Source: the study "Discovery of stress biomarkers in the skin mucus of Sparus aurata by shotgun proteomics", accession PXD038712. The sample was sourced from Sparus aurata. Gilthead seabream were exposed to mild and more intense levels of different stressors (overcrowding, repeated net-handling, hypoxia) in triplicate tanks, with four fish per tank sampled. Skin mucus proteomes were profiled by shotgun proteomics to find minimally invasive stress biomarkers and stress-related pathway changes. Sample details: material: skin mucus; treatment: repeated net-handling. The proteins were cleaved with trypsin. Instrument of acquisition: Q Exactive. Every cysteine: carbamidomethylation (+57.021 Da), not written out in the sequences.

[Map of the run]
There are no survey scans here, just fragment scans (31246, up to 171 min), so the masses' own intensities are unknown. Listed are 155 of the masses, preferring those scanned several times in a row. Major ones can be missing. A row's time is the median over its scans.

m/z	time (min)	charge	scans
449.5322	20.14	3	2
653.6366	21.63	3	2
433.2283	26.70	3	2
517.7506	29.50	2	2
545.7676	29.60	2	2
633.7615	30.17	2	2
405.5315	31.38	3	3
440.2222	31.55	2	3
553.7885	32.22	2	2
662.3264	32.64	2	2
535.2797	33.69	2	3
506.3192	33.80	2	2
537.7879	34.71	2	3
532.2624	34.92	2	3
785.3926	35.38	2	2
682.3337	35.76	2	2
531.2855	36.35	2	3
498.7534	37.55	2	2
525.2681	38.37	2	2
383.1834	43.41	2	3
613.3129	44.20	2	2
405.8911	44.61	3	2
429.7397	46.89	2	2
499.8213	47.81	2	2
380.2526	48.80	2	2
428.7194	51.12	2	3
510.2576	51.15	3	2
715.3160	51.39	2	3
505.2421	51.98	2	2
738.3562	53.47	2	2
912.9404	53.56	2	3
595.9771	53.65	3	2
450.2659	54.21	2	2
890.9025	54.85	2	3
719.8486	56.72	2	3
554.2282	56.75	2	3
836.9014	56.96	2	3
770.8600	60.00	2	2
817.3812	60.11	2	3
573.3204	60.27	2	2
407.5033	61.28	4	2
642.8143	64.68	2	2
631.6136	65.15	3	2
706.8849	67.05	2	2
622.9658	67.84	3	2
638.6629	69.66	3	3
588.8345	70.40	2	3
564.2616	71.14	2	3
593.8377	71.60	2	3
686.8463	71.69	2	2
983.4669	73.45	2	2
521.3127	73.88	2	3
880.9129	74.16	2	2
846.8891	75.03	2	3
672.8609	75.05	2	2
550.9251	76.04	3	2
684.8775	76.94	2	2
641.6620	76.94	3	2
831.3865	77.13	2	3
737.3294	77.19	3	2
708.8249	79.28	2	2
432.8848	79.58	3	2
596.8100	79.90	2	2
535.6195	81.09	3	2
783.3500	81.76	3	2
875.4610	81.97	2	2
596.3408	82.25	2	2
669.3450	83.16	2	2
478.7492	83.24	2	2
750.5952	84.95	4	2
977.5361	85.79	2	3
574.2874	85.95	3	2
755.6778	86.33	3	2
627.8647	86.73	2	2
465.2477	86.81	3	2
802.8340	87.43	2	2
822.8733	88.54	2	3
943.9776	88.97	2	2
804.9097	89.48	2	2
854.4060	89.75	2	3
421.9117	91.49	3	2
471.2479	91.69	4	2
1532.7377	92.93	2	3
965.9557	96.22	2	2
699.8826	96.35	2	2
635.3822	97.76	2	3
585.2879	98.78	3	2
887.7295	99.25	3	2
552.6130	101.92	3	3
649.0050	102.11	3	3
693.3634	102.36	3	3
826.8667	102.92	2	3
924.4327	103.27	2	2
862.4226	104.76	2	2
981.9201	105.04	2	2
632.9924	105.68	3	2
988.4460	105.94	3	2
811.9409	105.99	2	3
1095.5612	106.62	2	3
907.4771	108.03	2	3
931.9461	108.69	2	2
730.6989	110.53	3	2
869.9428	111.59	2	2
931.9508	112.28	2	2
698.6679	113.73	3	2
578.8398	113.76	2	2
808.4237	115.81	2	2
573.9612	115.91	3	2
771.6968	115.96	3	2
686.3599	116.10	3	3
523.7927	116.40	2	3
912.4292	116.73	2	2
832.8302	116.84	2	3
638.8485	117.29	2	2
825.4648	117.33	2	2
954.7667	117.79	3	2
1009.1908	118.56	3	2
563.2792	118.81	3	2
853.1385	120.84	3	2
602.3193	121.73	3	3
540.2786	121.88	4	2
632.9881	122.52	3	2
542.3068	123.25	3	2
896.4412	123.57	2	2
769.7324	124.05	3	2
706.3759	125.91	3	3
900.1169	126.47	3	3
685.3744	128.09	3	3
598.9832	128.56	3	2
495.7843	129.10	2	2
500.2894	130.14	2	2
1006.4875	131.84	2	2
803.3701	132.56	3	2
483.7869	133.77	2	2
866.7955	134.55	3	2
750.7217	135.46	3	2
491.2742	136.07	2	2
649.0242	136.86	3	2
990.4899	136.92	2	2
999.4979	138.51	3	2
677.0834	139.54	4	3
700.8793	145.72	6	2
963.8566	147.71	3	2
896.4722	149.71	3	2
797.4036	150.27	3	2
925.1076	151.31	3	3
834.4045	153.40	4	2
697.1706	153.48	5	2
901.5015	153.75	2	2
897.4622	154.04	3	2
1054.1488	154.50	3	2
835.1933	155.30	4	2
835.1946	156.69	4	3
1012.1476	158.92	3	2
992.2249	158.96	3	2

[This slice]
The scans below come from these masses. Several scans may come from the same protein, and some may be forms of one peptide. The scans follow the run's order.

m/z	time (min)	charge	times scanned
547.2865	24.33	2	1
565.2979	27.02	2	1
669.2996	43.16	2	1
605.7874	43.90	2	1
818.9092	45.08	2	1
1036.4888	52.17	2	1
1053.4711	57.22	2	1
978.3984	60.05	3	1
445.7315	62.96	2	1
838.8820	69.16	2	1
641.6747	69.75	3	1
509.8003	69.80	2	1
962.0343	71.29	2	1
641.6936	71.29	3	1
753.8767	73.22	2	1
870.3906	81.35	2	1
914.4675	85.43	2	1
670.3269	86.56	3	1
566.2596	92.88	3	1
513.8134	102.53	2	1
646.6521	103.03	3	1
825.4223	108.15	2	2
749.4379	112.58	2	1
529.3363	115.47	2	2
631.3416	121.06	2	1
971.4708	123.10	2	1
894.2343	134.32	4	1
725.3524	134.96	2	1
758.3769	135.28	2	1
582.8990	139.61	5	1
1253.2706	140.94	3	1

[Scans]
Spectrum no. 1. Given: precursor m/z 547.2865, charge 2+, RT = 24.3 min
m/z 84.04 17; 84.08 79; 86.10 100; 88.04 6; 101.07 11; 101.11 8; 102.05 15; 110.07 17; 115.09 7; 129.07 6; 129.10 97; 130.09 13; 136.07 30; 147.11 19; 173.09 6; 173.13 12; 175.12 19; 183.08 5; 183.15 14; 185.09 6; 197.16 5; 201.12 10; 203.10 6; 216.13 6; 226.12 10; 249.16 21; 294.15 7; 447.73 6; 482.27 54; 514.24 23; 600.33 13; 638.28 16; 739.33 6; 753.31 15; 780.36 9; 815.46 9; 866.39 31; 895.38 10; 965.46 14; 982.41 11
Proposed peptide: KVIDYNGER (0.99)
Peaks accounted for: 84.04 Imm-E-H2O; 84.08 Imm-K-NH3; 86.10 Imm-L/I; 88.04 Imm-D; 101.11 a1; 102.05 Imm-E; 136.07 Imm-Y; 175.12 y1; 638.28 y5; 753.31 y6; 866.39 y7; 965.46 y8

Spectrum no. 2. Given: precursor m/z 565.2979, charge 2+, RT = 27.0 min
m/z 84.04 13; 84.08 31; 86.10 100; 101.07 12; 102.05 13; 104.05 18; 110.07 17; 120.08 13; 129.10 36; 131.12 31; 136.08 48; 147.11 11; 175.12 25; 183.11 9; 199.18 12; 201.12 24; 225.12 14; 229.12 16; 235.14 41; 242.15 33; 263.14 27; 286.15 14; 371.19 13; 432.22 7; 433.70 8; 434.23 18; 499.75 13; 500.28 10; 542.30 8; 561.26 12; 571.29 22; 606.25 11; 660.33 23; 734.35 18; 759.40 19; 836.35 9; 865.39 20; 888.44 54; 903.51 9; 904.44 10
Proposed peptide: LQEVVEQER (0.99)
Peaks accounted for: 84.04 Imm-E-H2O; 86.10 Imm-L/I; 101.07 Imm-Q; 102.05 Imm-E; 175.12 y1; 225.12 b2-NH3; 242.15 b2; 286.15 y2-H2O; 371.19 b3; 432.22 y3; 499.75 y8-H2O++; 561.26 y4; 660.33 y5; 759.40 y6; 888.44 y7

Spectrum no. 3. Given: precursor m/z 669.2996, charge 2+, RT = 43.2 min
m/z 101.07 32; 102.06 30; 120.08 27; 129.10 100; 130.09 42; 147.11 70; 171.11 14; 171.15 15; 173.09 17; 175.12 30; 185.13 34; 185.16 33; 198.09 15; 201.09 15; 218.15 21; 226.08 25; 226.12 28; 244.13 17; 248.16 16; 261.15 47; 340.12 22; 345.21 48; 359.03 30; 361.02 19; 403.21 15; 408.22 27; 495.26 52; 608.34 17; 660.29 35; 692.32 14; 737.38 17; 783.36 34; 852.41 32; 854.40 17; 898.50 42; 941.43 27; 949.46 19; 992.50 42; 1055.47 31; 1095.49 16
Proposed peptide: QNNEDELSFNK (0.99)
Peaks accounted for: 101.07 a1; 102.06 Imm-E; 120.08 Imm-F; 129.10 y1-H2O; 130.09 y1-NH3; 147.11 y1; 226.08 b2-NH3; 244.13 y2-NH3; 261.15 y2; 340.12 b3-NH3; 408.22 y3; 495.26 y4; 608.34 y5; 660.29 parent-H2O++; 737.38 y6; 852.41 y7; 1095.49 y9

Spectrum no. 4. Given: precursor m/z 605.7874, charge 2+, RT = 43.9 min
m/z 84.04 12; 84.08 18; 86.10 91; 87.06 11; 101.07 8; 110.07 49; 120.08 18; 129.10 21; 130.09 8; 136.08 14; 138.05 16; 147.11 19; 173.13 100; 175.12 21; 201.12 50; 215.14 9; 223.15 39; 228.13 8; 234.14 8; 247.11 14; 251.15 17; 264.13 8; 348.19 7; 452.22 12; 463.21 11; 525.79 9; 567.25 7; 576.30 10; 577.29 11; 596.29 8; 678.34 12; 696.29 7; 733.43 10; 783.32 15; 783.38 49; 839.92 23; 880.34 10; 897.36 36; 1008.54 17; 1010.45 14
Proposed peptide: SLINSEDYNR (0.99)
Peaks accounted for: 84.04 Imm-E-H2O; 86.10 Imm-L/I; 87.06 Imm-N; 136.08 Imm-Y; 173.13 a2; 175.12 y1; 201.12 b2; 228.13 int. IN; 452.22 y3; 567.25 y4; 696.29 y5; 783.32 y6; 880.34 y7-NH3; 897.36 y7; 1010.45 y8

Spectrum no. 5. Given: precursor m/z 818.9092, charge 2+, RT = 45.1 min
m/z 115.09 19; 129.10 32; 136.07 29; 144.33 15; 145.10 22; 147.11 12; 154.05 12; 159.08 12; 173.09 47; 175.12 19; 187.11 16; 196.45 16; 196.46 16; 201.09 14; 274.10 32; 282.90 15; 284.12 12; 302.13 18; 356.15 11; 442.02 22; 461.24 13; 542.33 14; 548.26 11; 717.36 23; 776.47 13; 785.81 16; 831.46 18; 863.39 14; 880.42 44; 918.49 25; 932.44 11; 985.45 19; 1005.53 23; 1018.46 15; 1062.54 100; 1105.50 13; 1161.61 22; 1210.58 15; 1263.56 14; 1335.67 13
Proposed peptide: TAESSVGSSSAVLNTAR (0.99)
Peaks accounted for: 145.10 a2; 173.09 b2; 175.12 y1; 187.11 int. SV; 201.09 int. AE; 284.12 b3-H2O; 302.13 b3; 461.24 y4; 831.46 y8; 918.49 y9; 1005.53 y10; 1062.54 y11; 1161.61 y12; 1335.67 y14
Another precursor seems to contribute: SADVSASSGAWQAGEGR, 2+, precursor 818.37. Ions: 159.08 b2; 274.10 b3; 1018.46 y10; 1105.50 y11; 1263.56 y13

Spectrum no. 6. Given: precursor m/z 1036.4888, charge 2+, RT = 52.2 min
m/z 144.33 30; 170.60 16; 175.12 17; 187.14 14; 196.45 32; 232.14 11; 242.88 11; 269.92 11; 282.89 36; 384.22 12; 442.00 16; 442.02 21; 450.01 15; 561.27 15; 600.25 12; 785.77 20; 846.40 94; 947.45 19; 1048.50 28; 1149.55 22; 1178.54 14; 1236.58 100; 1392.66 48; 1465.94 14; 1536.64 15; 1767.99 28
Proposed peptide: TLDEGYGVSTTTPSTSNANR as its M+1 isotope (0.90)
Peaks accounted for: 175.12 y1; 187.14 a2; 561.27 y5; 846.40 y8; 947.45 y9; 1048.50 y10; 1149.55 y11; 1236.58 y12; 1392.66 y14

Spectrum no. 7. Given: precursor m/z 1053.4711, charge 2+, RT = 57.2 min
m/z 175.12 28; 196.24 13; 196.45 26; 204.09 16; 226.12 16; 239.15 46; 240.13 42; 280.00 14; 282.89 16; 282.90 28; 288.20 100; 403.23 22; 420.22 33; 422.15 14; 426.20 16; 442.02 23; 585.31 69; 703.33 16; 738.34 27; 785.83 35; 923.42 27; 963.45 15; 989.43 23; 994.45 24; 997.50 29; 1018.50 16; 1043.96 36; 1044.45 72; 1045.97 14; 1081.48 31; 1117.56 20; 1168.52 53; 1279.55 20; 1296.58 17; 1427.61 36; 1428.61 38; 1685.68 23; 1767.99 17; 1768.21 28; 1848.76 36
Proposed peptide: no reliable match

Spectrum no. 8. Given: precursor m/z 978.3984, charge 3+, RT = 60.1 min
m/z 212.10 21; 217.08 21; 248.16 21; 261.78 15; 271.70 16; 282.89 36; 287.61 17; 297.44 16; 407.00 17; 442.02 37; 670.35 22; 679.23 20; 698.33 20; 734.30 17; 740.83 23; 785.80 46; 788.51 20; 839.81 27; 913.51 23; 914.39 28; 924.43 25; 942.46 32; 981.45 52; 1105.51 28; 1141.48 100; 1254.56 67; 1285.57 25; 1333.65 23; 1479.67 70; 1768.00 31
Proposed peptide: DKDEEGGEDDTNCNVICGPEYSAETK as its M+1 isotope (0.60)
Peaks accounted for: 248.16 y2; 698.33 y6; 839.81 b15++; 924.43 y8; 981.45 y9; 1141.48 y10; 1254.56 y11

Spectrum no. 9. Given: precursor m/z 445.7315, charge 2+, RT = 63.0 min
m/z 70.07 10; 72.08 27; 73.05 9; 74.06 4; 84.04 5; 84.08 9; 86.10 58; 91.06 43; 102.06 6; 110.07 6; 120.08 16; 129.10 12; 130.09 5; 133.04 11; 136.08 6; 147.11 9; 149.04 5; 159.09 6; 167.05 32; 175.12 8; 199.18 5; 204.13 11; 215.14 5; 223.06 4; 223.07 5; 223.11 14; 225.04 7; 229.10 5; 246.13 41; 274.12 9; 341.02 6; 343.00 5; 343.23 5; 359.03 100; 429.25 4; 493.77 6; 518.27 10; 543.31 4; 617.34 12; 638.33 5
Proposed peptide: CLVAGWGK (0.99)
Peaks accounted for: 72.08 Imm-V; 84.08 Imm-K-NH3; 86.10 Imm-L/I; 129.10 y1-H2O; 130.09 y1-NH3; 133.04 a1; 147.11 y1; 159.09 Imm-W; 204.13 y2; 246.13 a2; 274.12 b2; 518.27 y5; 617.34 y6

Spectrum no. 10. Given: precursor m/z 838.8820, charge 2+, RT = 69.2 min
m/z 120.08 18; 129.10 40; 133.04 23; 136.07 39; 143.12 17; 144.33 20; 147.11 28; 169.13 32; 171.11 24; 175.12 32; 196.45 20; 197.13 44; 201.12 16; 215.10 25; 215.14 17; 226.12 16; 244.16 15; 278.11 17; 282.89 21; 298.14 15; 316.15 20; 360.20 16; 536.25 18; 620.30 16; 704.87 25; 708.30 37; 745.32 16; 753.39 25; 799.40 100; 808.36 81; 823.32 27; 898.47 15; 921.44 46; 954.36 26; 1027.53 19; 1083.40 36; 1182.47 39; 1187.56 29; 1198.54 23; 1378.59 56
Proposed peptide: VDTYNYIGMGNSTNK (0.99)
Peaks accounted for: 129.10 y1-H2O; 136.07 Imm-Y; 147.11 y1; 215.10 b2; 298.14 b3-H2O; 316.15 b3; 620.30 y6; 808.36 y8; 921.44 y9; 1198.54 y11
Another precursor seems to contribute: VAQPVVEMDGDEMTR, 2+, precursor 838.88. Ions: 171.11 b2; 175.12 y1; 536.25 y4; 708.30 y6; 823.32 y7; 954.36 y8; 1083.40 y9; 1182.47 y10; 1378.59 y12

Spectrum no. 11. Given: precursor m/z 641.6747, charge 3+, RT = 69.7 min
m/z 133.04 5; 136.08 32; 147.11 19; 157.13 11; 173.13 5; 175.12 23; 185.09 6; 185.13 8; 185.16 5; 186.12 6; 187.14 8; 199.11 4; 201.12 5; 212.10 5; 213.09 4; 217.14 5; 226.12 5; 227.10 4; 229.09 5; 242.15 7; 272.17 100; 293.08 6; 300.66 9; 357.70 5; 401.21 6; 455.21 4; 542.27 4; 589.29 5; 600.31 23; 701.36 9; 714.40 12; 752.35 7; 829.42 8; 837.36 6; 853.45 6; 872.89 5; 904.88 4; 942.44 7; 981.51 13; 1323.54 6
Proposed peptide: IQYHPTIQIQTPAEGAR (0.99)
Peaks accounted for: 136.08 Imm-Y; 175.12 y1; 242.15 b2; 300.66 y6++; 542.27 b4; 600.31 y6; 701.36 y7; 829.42 y8; 853.45 b7; 981.51 b8

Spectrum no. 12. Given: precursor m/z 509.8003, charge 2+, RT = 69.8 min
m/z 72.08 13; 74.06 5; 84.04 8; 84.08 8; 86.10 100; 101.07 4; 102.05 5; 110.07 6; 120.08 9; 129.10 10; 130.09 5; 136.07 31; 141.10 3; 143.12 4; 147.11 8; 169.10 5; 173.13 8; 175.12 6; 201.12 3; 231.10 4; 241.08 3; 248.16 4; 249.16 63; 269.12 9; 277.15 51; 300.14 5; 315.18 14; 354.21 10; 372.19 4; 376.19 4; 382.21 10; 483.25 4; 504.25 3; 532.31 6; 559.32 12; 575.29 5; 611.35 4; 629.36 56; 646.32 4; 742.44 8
Proposed peptide: LYIPGGGITK (0.99)
Peaks accounted for: 74.06 Imm-T; 84.08 Imm-K-NH3; 86.10 Imm-L/I; 129.10 y1-H2O; 130.09 y1-NH3; 136.07 Imm-Y; 147.11 y1; 248.16 y2; 249.16 a2; 269.12 int. PGGG; 277.15 b2; 315.18 y7++; 382.21 int. PGGGI; 483.25 int. PGGGIT; 532.31 y6; 611.35 y7-H2O; 629.36 y7; 742.44 y8

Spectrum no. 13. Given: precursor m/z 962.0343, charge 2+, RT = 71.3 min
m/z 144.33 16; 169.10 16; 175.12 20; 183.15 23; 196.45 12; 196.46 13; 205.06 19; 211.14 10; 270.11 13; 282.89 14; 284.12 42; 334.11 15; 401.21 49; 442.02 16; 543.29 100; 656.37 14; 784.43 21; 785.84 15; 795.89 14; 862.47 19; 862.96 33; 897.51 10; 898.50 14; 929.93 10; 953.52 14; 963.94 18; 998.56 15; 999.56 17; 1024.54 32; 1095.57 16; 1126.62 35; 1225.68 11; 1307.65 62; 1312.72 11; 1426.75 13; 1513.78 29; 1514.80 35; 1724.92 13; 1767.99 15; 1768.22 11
Proposed peptide: KAPISNSVQTIQLPSSPR (0.99)
Peaks accounted for: 175.12 y1; 543.29 y5; 656.37 y6; 784.43 y7; 862.47 y16++; 862.96 y16++ isotope; 897.51 y8; 953.52 parent-NH3++; 998.56 y9; 999.56 y9 isotope; 1126.62 y10; 1225.68 y11; 1312.72 y12; 1426.75 y13; 1513.78 y14; 1514.80 y14 isotope
Another precursor seems to contribute: GM(+15.99)EPADPDAPVLAAGDPER, 2+, precursor 962.44. Ions: 205.06 b2; 334.11 b3; 401.21 y3; 1024.54 y10; 1095.57 y11; 1307.65 y13

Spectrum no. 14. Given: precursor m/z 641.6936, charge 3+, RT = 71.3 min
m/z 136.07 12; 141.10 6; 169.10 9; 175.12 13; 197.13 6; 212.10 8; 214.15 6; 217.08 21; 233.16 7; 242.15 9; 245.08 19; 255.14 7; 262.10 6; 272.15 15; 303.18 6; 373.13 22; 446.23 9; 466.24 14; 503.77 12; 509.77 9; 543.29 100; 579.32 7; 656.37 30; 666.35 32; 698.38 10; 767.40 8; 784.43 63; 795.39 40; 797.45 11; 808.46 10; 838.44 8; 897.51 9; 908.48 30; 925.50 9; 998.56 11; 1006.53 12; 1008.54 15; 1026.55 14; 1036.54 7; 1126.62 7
Same neutral mass as scan 13, in a different charge state and at about the same time. Shared peaks include scan 13's y1, y5, y6, y7, y8, y9 and y10.
Proposed peptide: KAPISNSVQTIQLPSSPR (0.99)
Peaks accounted for: 141.10 int. AP-CO; 169.10 int. AP; 175.12 y1; 197.13 b4-NH3++; 214.15 int. IQ-CO; 242.15 int. IQ; 255.14 y2-NH3; 272.15 y5++; 446.23 y4; 543.29 y5; 656.37 y6; 698.38 b7; 767.40 y7-NH3; 784.43 y7; 797.45 b8; 897.51 y8; 908.48 b9-NH3; 925.50 b9; 998.56 y9; 1008.54 b10-H2O; 1026.55 b10; 1126.62 y10

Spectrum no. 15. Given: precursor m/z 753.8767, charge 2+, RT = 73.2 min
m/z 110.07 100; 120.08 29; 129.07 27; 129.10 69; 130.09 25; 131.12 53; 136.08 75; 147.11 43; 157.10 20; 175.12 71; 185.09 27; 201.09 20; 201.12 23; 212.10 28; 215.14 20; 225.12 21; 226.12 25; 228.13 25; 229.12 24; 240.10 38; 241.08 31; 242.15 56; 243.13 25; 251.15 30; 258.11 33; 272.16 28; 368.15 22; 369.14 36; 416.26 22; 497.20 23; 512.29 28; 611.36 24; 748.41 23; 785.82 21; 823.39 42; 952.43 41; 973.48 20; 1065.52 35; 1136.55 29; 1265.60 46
Proposed peptide: LQEAIEYEDLQR (0.99)
Peaks accounted for: 136.08 Imm-Y; 175.12 y1; 225.12 b2-NH3; 242.15 b2; 416.26 y3; 823.39 y6; 952.43 y7; 1065.52 y8; 1136.55 y9; 1265.60 y10

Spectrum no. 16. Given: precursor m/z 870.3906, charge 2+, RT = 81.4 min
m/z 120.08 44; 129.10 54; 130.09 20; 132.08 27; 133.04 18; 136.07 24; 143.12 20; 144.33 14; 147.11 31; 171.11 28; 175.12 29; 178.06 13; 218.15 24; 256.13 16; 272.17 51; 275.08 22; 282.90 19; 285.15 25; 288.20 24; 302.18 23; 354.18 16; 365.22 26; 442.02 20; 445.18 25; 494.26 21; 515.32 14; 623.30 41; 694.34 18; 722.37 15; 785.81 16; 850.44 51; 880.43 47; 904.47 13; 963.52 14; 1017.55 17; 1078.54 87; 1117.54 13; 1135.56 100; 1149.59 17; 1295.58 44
Proposed peptide: GLNCCGPTGTVEEFAK (0.99)
Peaks accounted for: 120.08 Imm-F; 129.10 y1-H2O; 130.09 y1-NH3; 133.04 Imm-C(cam); 143.12 a2; 147.11 y1; 171.11 b2; 218.15 y2; 256.13 int. GPT; 275.08 int. NC; 285.15 b3; 365.22 y3; 445.18 b4; 494.26 y4; 623.30 y5; 722.37 y6; 880.43 y8; 1078.54 y10; 1117.54 y11-H2O; 1135.56 y11; 1295.58 y12

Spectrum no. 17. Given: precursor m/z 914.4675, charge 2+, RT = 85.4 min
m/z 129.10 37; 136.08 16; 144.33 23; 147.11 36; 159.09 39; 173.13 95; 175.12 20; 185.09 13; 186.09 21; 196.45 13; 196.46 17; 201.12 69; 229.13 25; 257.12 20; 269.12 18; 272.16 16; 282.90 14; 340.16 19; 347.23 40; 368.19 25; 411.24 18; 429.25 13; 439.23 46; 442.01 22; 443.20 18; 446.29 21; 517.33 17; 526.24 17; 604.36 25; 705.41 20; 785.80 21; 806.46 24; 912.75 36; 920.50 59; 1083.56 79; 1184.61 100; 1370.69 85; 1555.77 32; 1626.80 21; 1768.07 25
Proposed peptide: no peptide assigned

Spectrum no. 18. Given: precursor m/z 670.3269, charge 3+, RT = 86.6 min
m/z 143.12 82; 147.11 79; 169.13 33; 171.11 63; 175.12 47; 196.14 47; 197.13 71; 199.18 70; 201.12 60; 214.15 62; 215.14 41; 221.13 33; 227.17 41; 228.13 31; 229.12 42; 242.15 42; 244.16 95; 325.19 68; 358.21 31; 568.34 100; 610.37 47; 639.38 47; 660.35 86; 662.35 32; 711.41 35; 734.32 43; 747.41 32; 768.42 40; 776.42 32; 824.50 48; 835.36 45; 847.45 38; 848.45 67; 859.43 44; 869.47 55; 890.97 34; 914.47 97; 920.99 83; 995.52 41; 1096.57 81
Proposed peptide: LIITTGESEGPHDEHAFR (0.60)
Peaks accounted for: 175.12 y1; 199.18 a2; 227.17 b2; 734.32 y13++; 835.36 y15++

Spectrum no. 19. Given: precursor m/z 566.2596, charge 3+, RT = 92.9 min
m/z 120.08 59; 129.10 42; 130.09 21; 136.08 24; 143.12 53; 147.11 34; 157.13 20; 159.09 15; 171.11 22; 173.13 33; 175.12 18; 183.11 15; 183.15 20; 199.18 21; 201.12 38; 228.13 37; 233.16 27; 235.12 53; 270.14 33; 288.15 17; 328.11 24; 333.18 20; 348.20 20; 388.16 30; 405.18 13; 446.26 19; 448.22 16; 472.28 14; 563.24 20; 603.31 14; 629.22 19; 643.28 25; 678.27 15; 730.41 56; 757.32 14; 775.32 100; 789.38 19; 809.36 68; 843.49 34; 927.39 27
Proposed peptide: PHLMSQDIPDDWDK (0.99)
Peaks accounted for: 129.10 y1-H2O; 130.09 y1-NH3; 147.11 y1; 159.09 Imm-W; 235.12 b2; 328.11 int. PDD; 348.20 b3; 388.16 y6++; 405.18 b7++; 448.22 y3; 563.24 y4; 629.22 int. PDDWD; 678.27 y5; 757.32 y6-H2O; 775.32 y6; 809.36 b7

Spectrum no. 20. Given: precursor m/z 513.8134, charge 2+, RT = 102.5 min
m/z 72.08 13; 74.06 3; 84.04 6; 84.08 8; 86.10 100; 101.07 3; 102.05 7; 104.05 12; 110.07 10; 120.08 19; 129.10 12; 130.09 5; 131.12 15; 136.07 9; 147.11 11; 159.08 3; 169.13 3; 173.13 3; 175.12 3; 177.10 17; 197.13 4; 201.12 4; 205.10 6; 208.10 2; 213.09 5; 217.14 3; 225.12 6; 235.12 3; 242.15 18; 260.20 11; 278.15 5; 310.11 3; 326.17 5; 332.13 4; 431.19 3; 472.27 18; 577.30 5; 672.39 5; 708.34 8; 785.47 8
Proposed peptide: LQISIPDIK (0.99)
Peaks accounted for: 84.04 Imm-Q-NH3; 84.08 Imm-K-NH3; 86.10 Imm-L/I; 101.07 Imm-Q; 129.10 y1-H2O; 130.09 y1-NH3; 147.11 y1; 173.13 int. IS-CO; 201.12 int. IS; 213.09 int. PD; 225.12 b2-NH3; 242.15 b2; 260.20 y2; 326.17 int. IPD; 472.27 y4; 672.39 y6; 785.47 y7

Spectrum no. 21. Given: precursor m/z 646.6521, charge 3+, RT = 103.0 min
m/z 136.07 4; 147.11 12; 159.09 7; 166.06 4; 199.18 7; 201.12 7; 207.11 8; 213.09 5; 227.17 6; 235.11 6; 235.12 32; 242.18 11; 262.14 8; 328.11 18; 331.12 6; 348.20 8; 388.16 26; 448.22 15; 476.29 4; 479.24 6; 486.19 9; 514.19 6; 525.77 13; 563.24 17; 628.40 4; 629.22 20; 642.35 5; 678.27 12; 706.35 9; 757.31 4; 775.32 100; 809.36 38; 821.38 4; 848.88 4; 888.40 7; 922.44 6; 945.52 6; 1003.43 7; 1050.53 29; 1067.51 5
Compared with scan 19, this peptide measures about 241.18 Da heavier. The peaks in common include that scan's y1, y3, y4, y5, y6 and y6++. Moved by the same mass, divided by the ion's charge: that scan's b2 to 476.29 (b4 here), b7 to 1050.53 (b9 here), b7++ to 525.77 (b9++ here).
Proposed peptide: LKPHLMSQDIPDDWDK (0.99)
Peaks accounted for: 147.11 y1; 159.09 Imm-W; 213.09 int. PD; 235.12 int. PH; 242.18 b2; 262.14 y2; 328.11 int. PDD; 331.12 y5-NH3++; 348.20 int. PHL; 388.16 y6++; 448.22 y3; 476.29 b4; 479.24 int. PHLM; 514.19 int. PDDW; 525.77 b9++; 563.24 y4; 629.22 int. PDDWD; 678.27 y5; 757.31 y6-H2O; 775.32 y6; 848.88 y14++; 888.40 y7; 1003.43 y8; 1050.53 b9

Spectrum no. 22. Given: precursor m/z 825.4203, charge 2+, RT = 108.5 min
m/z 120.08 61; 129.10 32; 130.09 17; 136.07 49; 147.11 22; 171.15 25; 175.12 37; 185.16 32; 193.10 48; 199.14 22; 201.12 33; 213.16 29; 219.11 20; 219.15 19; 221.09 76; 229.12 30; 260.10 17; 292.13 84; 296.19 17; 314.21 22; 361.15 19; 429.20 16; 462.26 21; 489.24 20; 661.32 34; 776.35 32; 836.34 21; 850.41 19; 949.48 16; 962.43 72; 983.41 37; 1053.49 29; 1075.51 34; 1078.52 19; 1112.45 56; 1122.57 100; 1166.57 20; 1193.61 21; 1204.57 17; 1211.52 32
Proposed peptide: VVEEAPSTFLDSVTR (0.90)
Peaks accounted for: 120.08 Imm-F; 171.15 a2; 175.12 y1; 199.14 b2; 429.20 int. VEEA; 462.26 y4; 1122.57 y10; 1193.61 y11
Another precursor seems to contribute: GYAFVEFDCDEVAK, 2+, precursor 825.36. Ions: 147.11 y1; 221.09 b2; 292.13 b3; 836.34 y7; 983.41 y8; 1112.45 y9; 1211.52 y10

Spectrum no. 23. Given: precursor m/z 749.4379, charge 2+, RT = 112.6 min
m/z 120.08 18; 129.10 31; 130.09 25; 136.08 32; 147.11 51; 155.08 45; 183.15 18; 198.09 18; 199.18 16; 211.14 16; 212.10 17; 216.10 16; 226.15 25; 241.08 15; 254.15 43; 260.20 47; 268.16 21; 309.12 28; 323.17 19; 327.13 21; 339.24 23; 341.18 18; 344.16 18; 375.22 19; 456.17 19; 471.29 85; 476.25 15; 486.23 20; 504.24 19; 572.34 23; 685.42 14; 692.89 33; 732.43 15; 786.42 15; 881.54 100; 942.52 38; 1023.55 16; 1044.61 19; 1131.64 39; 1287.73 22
Proposed peptide: IPGVSYPVLTPNLK (0.99)
Peaks accounted for: 129.10 y1-H2O; 130.09 y1-NH3; 136.08 Imm-Y; 147.11 y1; 155.08 int. PG; 183.15 a2; 211.14 b2; 212.10 int. PN; 254.15 int. PGV; 260.20 y2; 268.16 b3; 341.18 int. PGVS; 471.29 y4; 504.24 int. PGVSY; 572.34 y5; 685.42 y6; 692.89 y13++; 881.54 y8; 1044.61 y9; 1131.64 y10; 1287.73 y12
Another precursor seems to contribute: QSQEYQMLLDIK, 2+, precursor 748.38. Ions: 216.10 b2; 344.16 b3; 375.22 y3; 732.43 y6; 1023.55 y8

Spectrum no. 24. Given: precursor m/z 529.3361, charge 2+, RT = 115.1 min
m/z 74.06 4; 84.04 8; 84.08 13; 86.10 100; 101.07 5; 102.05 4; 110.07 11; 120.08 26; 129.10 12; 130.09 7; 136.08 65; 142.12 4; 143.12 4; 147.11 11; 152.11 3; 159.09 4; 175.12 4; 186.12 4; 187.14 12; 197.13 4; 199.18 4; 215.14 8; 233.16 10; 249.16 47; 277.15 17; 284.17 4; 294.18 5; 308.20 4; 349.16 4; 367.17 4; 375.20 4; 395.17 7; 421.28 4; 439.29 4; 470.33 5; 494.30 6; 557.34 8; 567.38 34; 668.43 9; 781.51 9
Proposed peptide: YLLTPPLLK (0.99)
Peaks accounted for: 74.06 Imm-T; 84.08 Imm-K-NH3; 86.10 Imm-L/I; 129.10 y1-H2O; 130.09 y1-NH3; 136.08 Imm-Y; 147.11 y1; 187.14 int. LT-CO; 197.13 int. LT-H2O; 215.14 int. LT; 249.16 a2; 277.15 b2; 308.20 int. PPL; 421.28 int. PPLL; 439.29 y8-NH3++; 470.33 y4; 567.38 y5; 668.43 y6; 781.51 y7

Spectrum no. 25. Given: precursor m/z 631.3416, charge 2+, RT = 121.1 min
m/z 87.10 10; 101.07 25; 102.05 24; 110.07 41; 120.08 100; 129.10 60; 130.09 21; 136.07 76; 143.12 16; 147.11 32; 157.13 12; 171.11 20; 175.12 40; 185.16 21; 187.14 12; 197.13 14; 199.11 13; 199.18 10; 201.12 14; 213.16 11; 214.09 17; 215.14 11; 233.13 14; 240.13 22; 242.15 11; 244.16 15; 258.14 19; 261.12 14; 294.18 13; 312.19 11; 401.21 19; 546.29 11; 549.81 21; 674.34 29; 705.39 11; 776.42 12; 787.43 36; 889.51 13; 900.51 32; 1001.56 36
Proposed peptide: YPTLLQELER (0.99)
Peaks accounted for: 101.07 Imm-Q; 102.05 Imm-E; 136.07 Imm-Y; 175.12 y1; 233.13 a2; 261.12 b2; 294.18 int. PTL-H2O; 312.19 int. PTL; 546.29 y4; 549.81 y9++; 674.34 y5; 787.43 y6; 900.51 y7; 1001.56 y8
Another precursor seems to contribute: ASVILAGLGFSPK, 2+, precursor 630.37. Ions: 147.11 y1; 244.16 y2; 258.14 b3; 705.39 y7; 776.42 y8; 889.51 y9

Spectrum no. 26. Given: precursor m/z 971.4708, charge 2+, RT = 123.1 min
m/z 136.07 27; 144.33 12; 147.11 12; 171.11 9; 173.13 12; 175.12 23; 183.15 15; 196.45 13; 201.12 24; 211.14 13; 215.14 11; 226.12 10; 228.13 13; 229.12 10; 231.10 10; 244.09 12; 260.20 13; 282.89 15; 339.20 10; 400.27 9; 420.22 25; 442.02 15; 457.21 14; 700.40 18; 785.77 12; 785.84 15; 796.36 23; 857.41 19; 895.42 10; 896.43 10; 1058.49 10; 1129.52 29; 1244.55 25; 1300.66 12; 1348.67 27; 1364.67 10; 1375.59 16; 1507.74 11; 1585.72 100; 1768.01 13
Proposed peptide: DLKPLMDAYVFNDGSTR (0.99)
Peaks accounted for: 136.07 Imm-Y; 175.12 y1; 183.15 int. PL-CO; 201.12 a2; 211.14 int. PL; 229.12 b2; 339.20 b3-H2O; 420.22 y4; 457.21 int. PLMD; 857.41 y15++; 895.42 y8; 896.43 y8 isotope; 1058.49 y9; 1129.52 y10; 1244.55 y11; 1375.59 y12; 1585.72 y14

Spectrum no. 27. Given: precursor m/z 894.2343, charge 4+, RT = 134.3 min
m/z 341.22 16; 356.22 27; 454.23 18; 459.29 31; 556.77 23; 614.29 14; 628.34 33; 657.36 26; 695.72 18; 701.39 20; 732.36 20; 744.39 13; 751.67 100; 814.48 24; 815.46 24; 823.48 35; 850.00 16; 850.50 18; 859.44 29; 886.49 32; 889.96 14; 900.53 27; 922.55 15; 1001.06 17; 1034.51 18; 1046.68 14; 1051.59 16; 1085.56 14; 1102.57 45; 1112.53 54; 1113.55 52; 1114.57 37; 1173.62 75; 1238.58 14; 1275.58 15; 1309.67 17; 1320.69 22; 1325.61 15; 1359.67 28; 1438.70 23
Proposed peptide: KRPVPLNIKPIGEGQATSNTIDAASEANLEALQK (0.90)
Peaks accounted for: 341.22 int. LNI; 454.23 int. PIGEG; 459.29 y4; 701.39 b20+++; 814.48 b15++; 815.46 y7; 850.00 b16++; 850.50 b16++ isotope; 886.49 y8; 900.53 b17++; 1001.06 b19++; 1046.68 b9; 1051.59 b20++; 1102.57 y10; 1359.67 y13

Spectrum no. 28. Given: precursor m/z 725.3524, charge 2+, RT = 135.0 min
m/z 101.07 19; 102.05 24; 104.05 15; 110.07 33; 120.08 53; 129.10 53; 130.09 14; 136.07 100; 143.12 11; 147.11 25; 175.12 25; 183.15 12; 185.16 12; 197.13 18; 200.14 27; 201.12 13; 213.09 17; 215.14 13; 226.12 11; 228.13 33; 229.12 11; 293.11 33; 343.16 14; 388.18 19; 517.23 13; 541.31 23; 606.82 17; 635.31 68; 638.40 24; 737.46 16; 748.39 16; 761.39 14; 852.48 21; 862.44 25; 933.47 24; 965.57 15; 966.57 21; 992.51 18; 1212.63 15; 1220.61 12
Proposed peptide: (-17.03)-QLYEANLPESFR (0.99)
Peaks accounted for: 101.07 Imm-Q; 102.05 Imm-E; 120.08 Imm-F; 136.07 Imm-Y; 175.12 y1; 197.13 a2; 388.18 b3; 517.23 b4; 635.31 y5; 748.39 y6; 862.44 y7; 933.47 y8

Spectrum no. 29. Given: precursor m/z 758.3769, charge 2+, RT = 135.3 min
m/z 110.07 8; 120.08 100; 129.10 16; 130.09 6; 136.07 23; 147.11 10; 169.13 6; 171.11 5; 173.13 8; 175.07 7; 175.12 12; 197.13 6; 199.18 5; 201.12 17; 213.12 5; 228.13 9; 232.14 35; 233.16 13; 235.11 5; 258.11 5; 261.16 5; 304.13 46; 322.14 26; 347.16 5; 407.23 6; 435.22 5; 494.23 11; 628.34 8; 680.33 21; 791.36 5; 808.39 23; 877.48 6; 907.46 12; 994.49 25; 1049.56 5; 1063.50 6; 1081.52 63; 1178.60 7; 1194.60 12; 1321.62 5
Proposed peptide: SSFISSVQSVFDGR (0.99)
Peaks accounted for: 120.08 Imm-F; 173.13 int. IS-CO; 175.07 b2; 175.12 y1; 201.12 int. IS; 228.13 int. VQ; 232.14 y2; 233.16 int. FI-CO; 235.11 int. SF; 261.16 int. FI; 304.13 b3-H2O; 322.14 b3; 347.16 y3; 407.23 a4; 435.22 b4; 494.23 y4; 680.33 y6; 791.36 y7-NH3; 808.39 y7; 907.46 y8; 994.49 y9; 1063.50 y10-H2O; 1081.52 y10; 1194.60 y11

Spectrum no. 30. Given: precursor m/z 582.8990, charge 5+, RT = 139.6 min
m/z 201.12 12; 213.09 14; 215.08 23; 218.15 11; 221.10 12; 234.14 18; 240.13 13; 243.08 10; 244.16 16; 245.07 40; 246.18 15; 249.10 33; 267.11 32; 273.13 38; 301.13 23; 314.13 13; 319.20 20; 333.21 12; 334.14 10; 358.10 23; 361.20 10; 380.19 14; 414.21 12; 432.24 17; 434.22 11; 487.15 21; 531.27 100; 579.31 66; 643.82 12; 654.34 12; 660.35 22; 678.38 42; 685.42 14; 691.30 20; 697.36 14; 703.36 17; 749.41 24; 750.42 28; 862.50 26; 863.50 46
Proposed peptide: EHISDLGVHQVALLTHIDQICPDTAK (0.90)
Peaks accounted for: 201.12 y2-NH3; 218.15 y2; 249.10 b2-H2O; 267.11 b2; 314.13 int. PDT; 319.20 y3; 380.19 b3; 434.22 y4; 531.27 y5; 643.82 b12++; 660.35 b18+++; 691.30 y6

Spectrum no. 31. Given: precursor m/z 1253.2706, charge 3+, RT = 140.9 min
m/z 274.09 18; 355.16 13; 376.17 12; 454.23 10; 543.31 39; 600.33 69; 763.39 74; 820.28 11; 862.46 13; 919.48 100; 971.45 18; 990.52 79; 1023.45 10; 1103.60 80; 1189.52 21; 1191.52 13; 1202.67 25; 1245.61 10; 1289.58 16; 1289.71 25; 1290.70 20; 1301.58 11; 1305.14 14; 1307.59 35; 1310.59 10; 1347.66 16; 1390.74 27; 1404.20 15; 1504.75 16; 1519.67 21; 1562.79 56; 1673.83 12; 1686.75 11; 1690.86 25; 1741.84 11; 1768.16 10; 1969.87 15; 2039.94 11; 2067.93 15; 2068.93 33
Proposed peptide: EFGCEQSLLSRPDGSASFVQGDTSVLAGVYGPAEVK (0.90)
Peaks accounted for: 355.16 int. GPAE; 543.31 y5; 600.33 y6; 763.39 y7; 820.28 b7-H2O; 862.46 y8; 919.48 y9; 990.52 y10; 1103.60 y11; 1202.67 y12; 1289.58 b11-H2O; 1307.59 b11; 1347.66 y27++; 1390.74 y14; 1404.20 y28++; 1519.67 b13; 1562.79 y16; 1673.83 y17-NH3; 1690.86 y17; 2039.94 a19; 2067.93 b19; 2068.93 b19 isotope

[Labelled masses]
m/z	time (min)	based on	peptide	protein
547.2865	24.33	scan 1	KVIDYNGER	P4HB
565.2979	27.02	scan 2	LQEVVEQER	RFC2
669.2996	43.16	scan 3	QNNEDELSFNK	ARHGEF6
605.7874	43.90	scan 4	SLINSEDYNR	a variant or close relative of NACHT, LRR and PYD domains-containing protein 5-like (A0A671TP04)
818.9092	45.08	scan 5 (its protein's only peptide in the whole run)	TAESSVGSSSAVLNTAR	KANSL1 (rests on one peptide)
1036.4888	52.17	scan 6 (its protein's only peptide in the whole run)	TLDEGYGVSTTTPSTSNANR as its M+1 isotope	GTF2H1 (rests on one peptide)
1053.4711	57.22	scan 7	no label	-
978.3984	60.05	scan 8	DKDEEGGEDDTNCNVICGPEYSAETK as its M+1 isotope (uncertain)	DHX9, if the peptide is right
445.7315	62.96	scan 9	CLVAGWGK	Mast cell protease 2-like (A0A671VTF9)
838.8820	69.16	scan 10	VDTYNYIGMGNSTNK	DHX9
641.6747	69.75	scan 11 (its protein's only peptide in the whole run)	IQYHPTIQIQTPAEGAR	Uncharacterized LOC115567791 (A0A671TF89) (rests on one peptide)
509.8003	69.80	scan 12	LYIPGGGITK	PSMG2
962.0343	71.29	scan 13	KAPISNSVQTIQLPSSPR	Mast cell protease 2-like (A0A671VTF9)
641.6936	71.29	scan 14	KAPISNSVQTIQLPSSPR	Mast cell protease 2-like (A0A671VTF9)
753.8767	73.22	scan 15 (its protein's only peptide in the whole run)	LQEAIEYEDLQR	GTF2H1 (rests on one peptide)
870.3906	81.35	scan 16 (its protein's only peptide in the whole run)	GLNCCGPTGTVEEFAK	cd9a (rests on one peptide)
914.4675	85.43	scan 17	no label	-
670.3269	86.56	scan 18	LIITTGESEGPHDEHAFR (uncertain)	NACHT, LRR and PYD domains-containing protein 5-like (A0A671TP04), if the peptide is right
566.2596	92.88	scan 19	PHLMSQDIPDDWDK	P4HB
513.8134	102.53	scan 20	LQISIPDIK	IRF6
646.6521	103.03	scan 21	LKPHLMSQDIPDDWDK	P4HB
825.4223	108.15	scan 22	VVEEAPSTFLDSVTR	PCCA
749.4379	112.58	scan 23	IPGVSYPVLTPNLK	HMGCL
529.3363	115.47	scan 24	YLLTPPLLK	PSMG2
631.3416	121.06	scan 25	YPTLLQELER	ARHGEF6
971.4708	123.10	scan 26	DLKPLMDAYVFNDGSTR	tsg101a
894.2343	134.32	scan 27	KRPVPLNIKPIGEGQATSNTIDAASEANLEALQK	MAP2K2
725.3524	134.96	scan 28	(-17.03)-QLYEANLPESFR	SMAP1
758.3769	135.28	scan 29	SSFISSVQSVFDGR	ifi44g
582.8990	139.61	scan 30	EHISDLGVHQVALLTHIDQICPDTAK	ifi44g
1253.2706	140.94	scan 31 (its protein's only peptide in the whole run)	EFGCEQSLLSRPDGSASFVQGDTSVLAGVYGPAEVK	EXOSC5 (rests on one peptide)

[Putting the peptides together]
- Scans 1, 19 and 21: 3 peptides of Protein disulfide-isomerase (P4HB, A0A671TLY7). These scans cover residues 349-364 and 451-459 of its 513 residues.
- Scans 3 and 25: 2 peptides of Rac/Cdc42 guanine nucleotide exchange factor 6 (ARHGEF6, A0A671UXJ8). These scans cover residues 140-150 and 344-353 of its 741 residues.
- Scans 6 and 15: 2 peptides of General transcription factor IIH subunit 1 (GTF2H1, A0A671WR13). These scans cover residues 276-295 and 356-367 of its 550 residues.
- Scans 9, 13 and 14: 2 peptides of Mast cell protease 2-like (LOC115591691, A0A671VTF9). These scans cover residues 119-136 and 144-151 of its 255 residues.
- Scans 12 and 24: 2 peptides of Proteasome assembly chaperone 2 (PSMG2, A0A671TPV9). These scans cover residues 141-149 and 181-190 of its 262 residues.
- Scans 29 and 30: 2 peptides of G domain-containing protein (ifi44g, A0A671V6D9). These scans cover residues 125-138 and 258-283 of its 358 residues.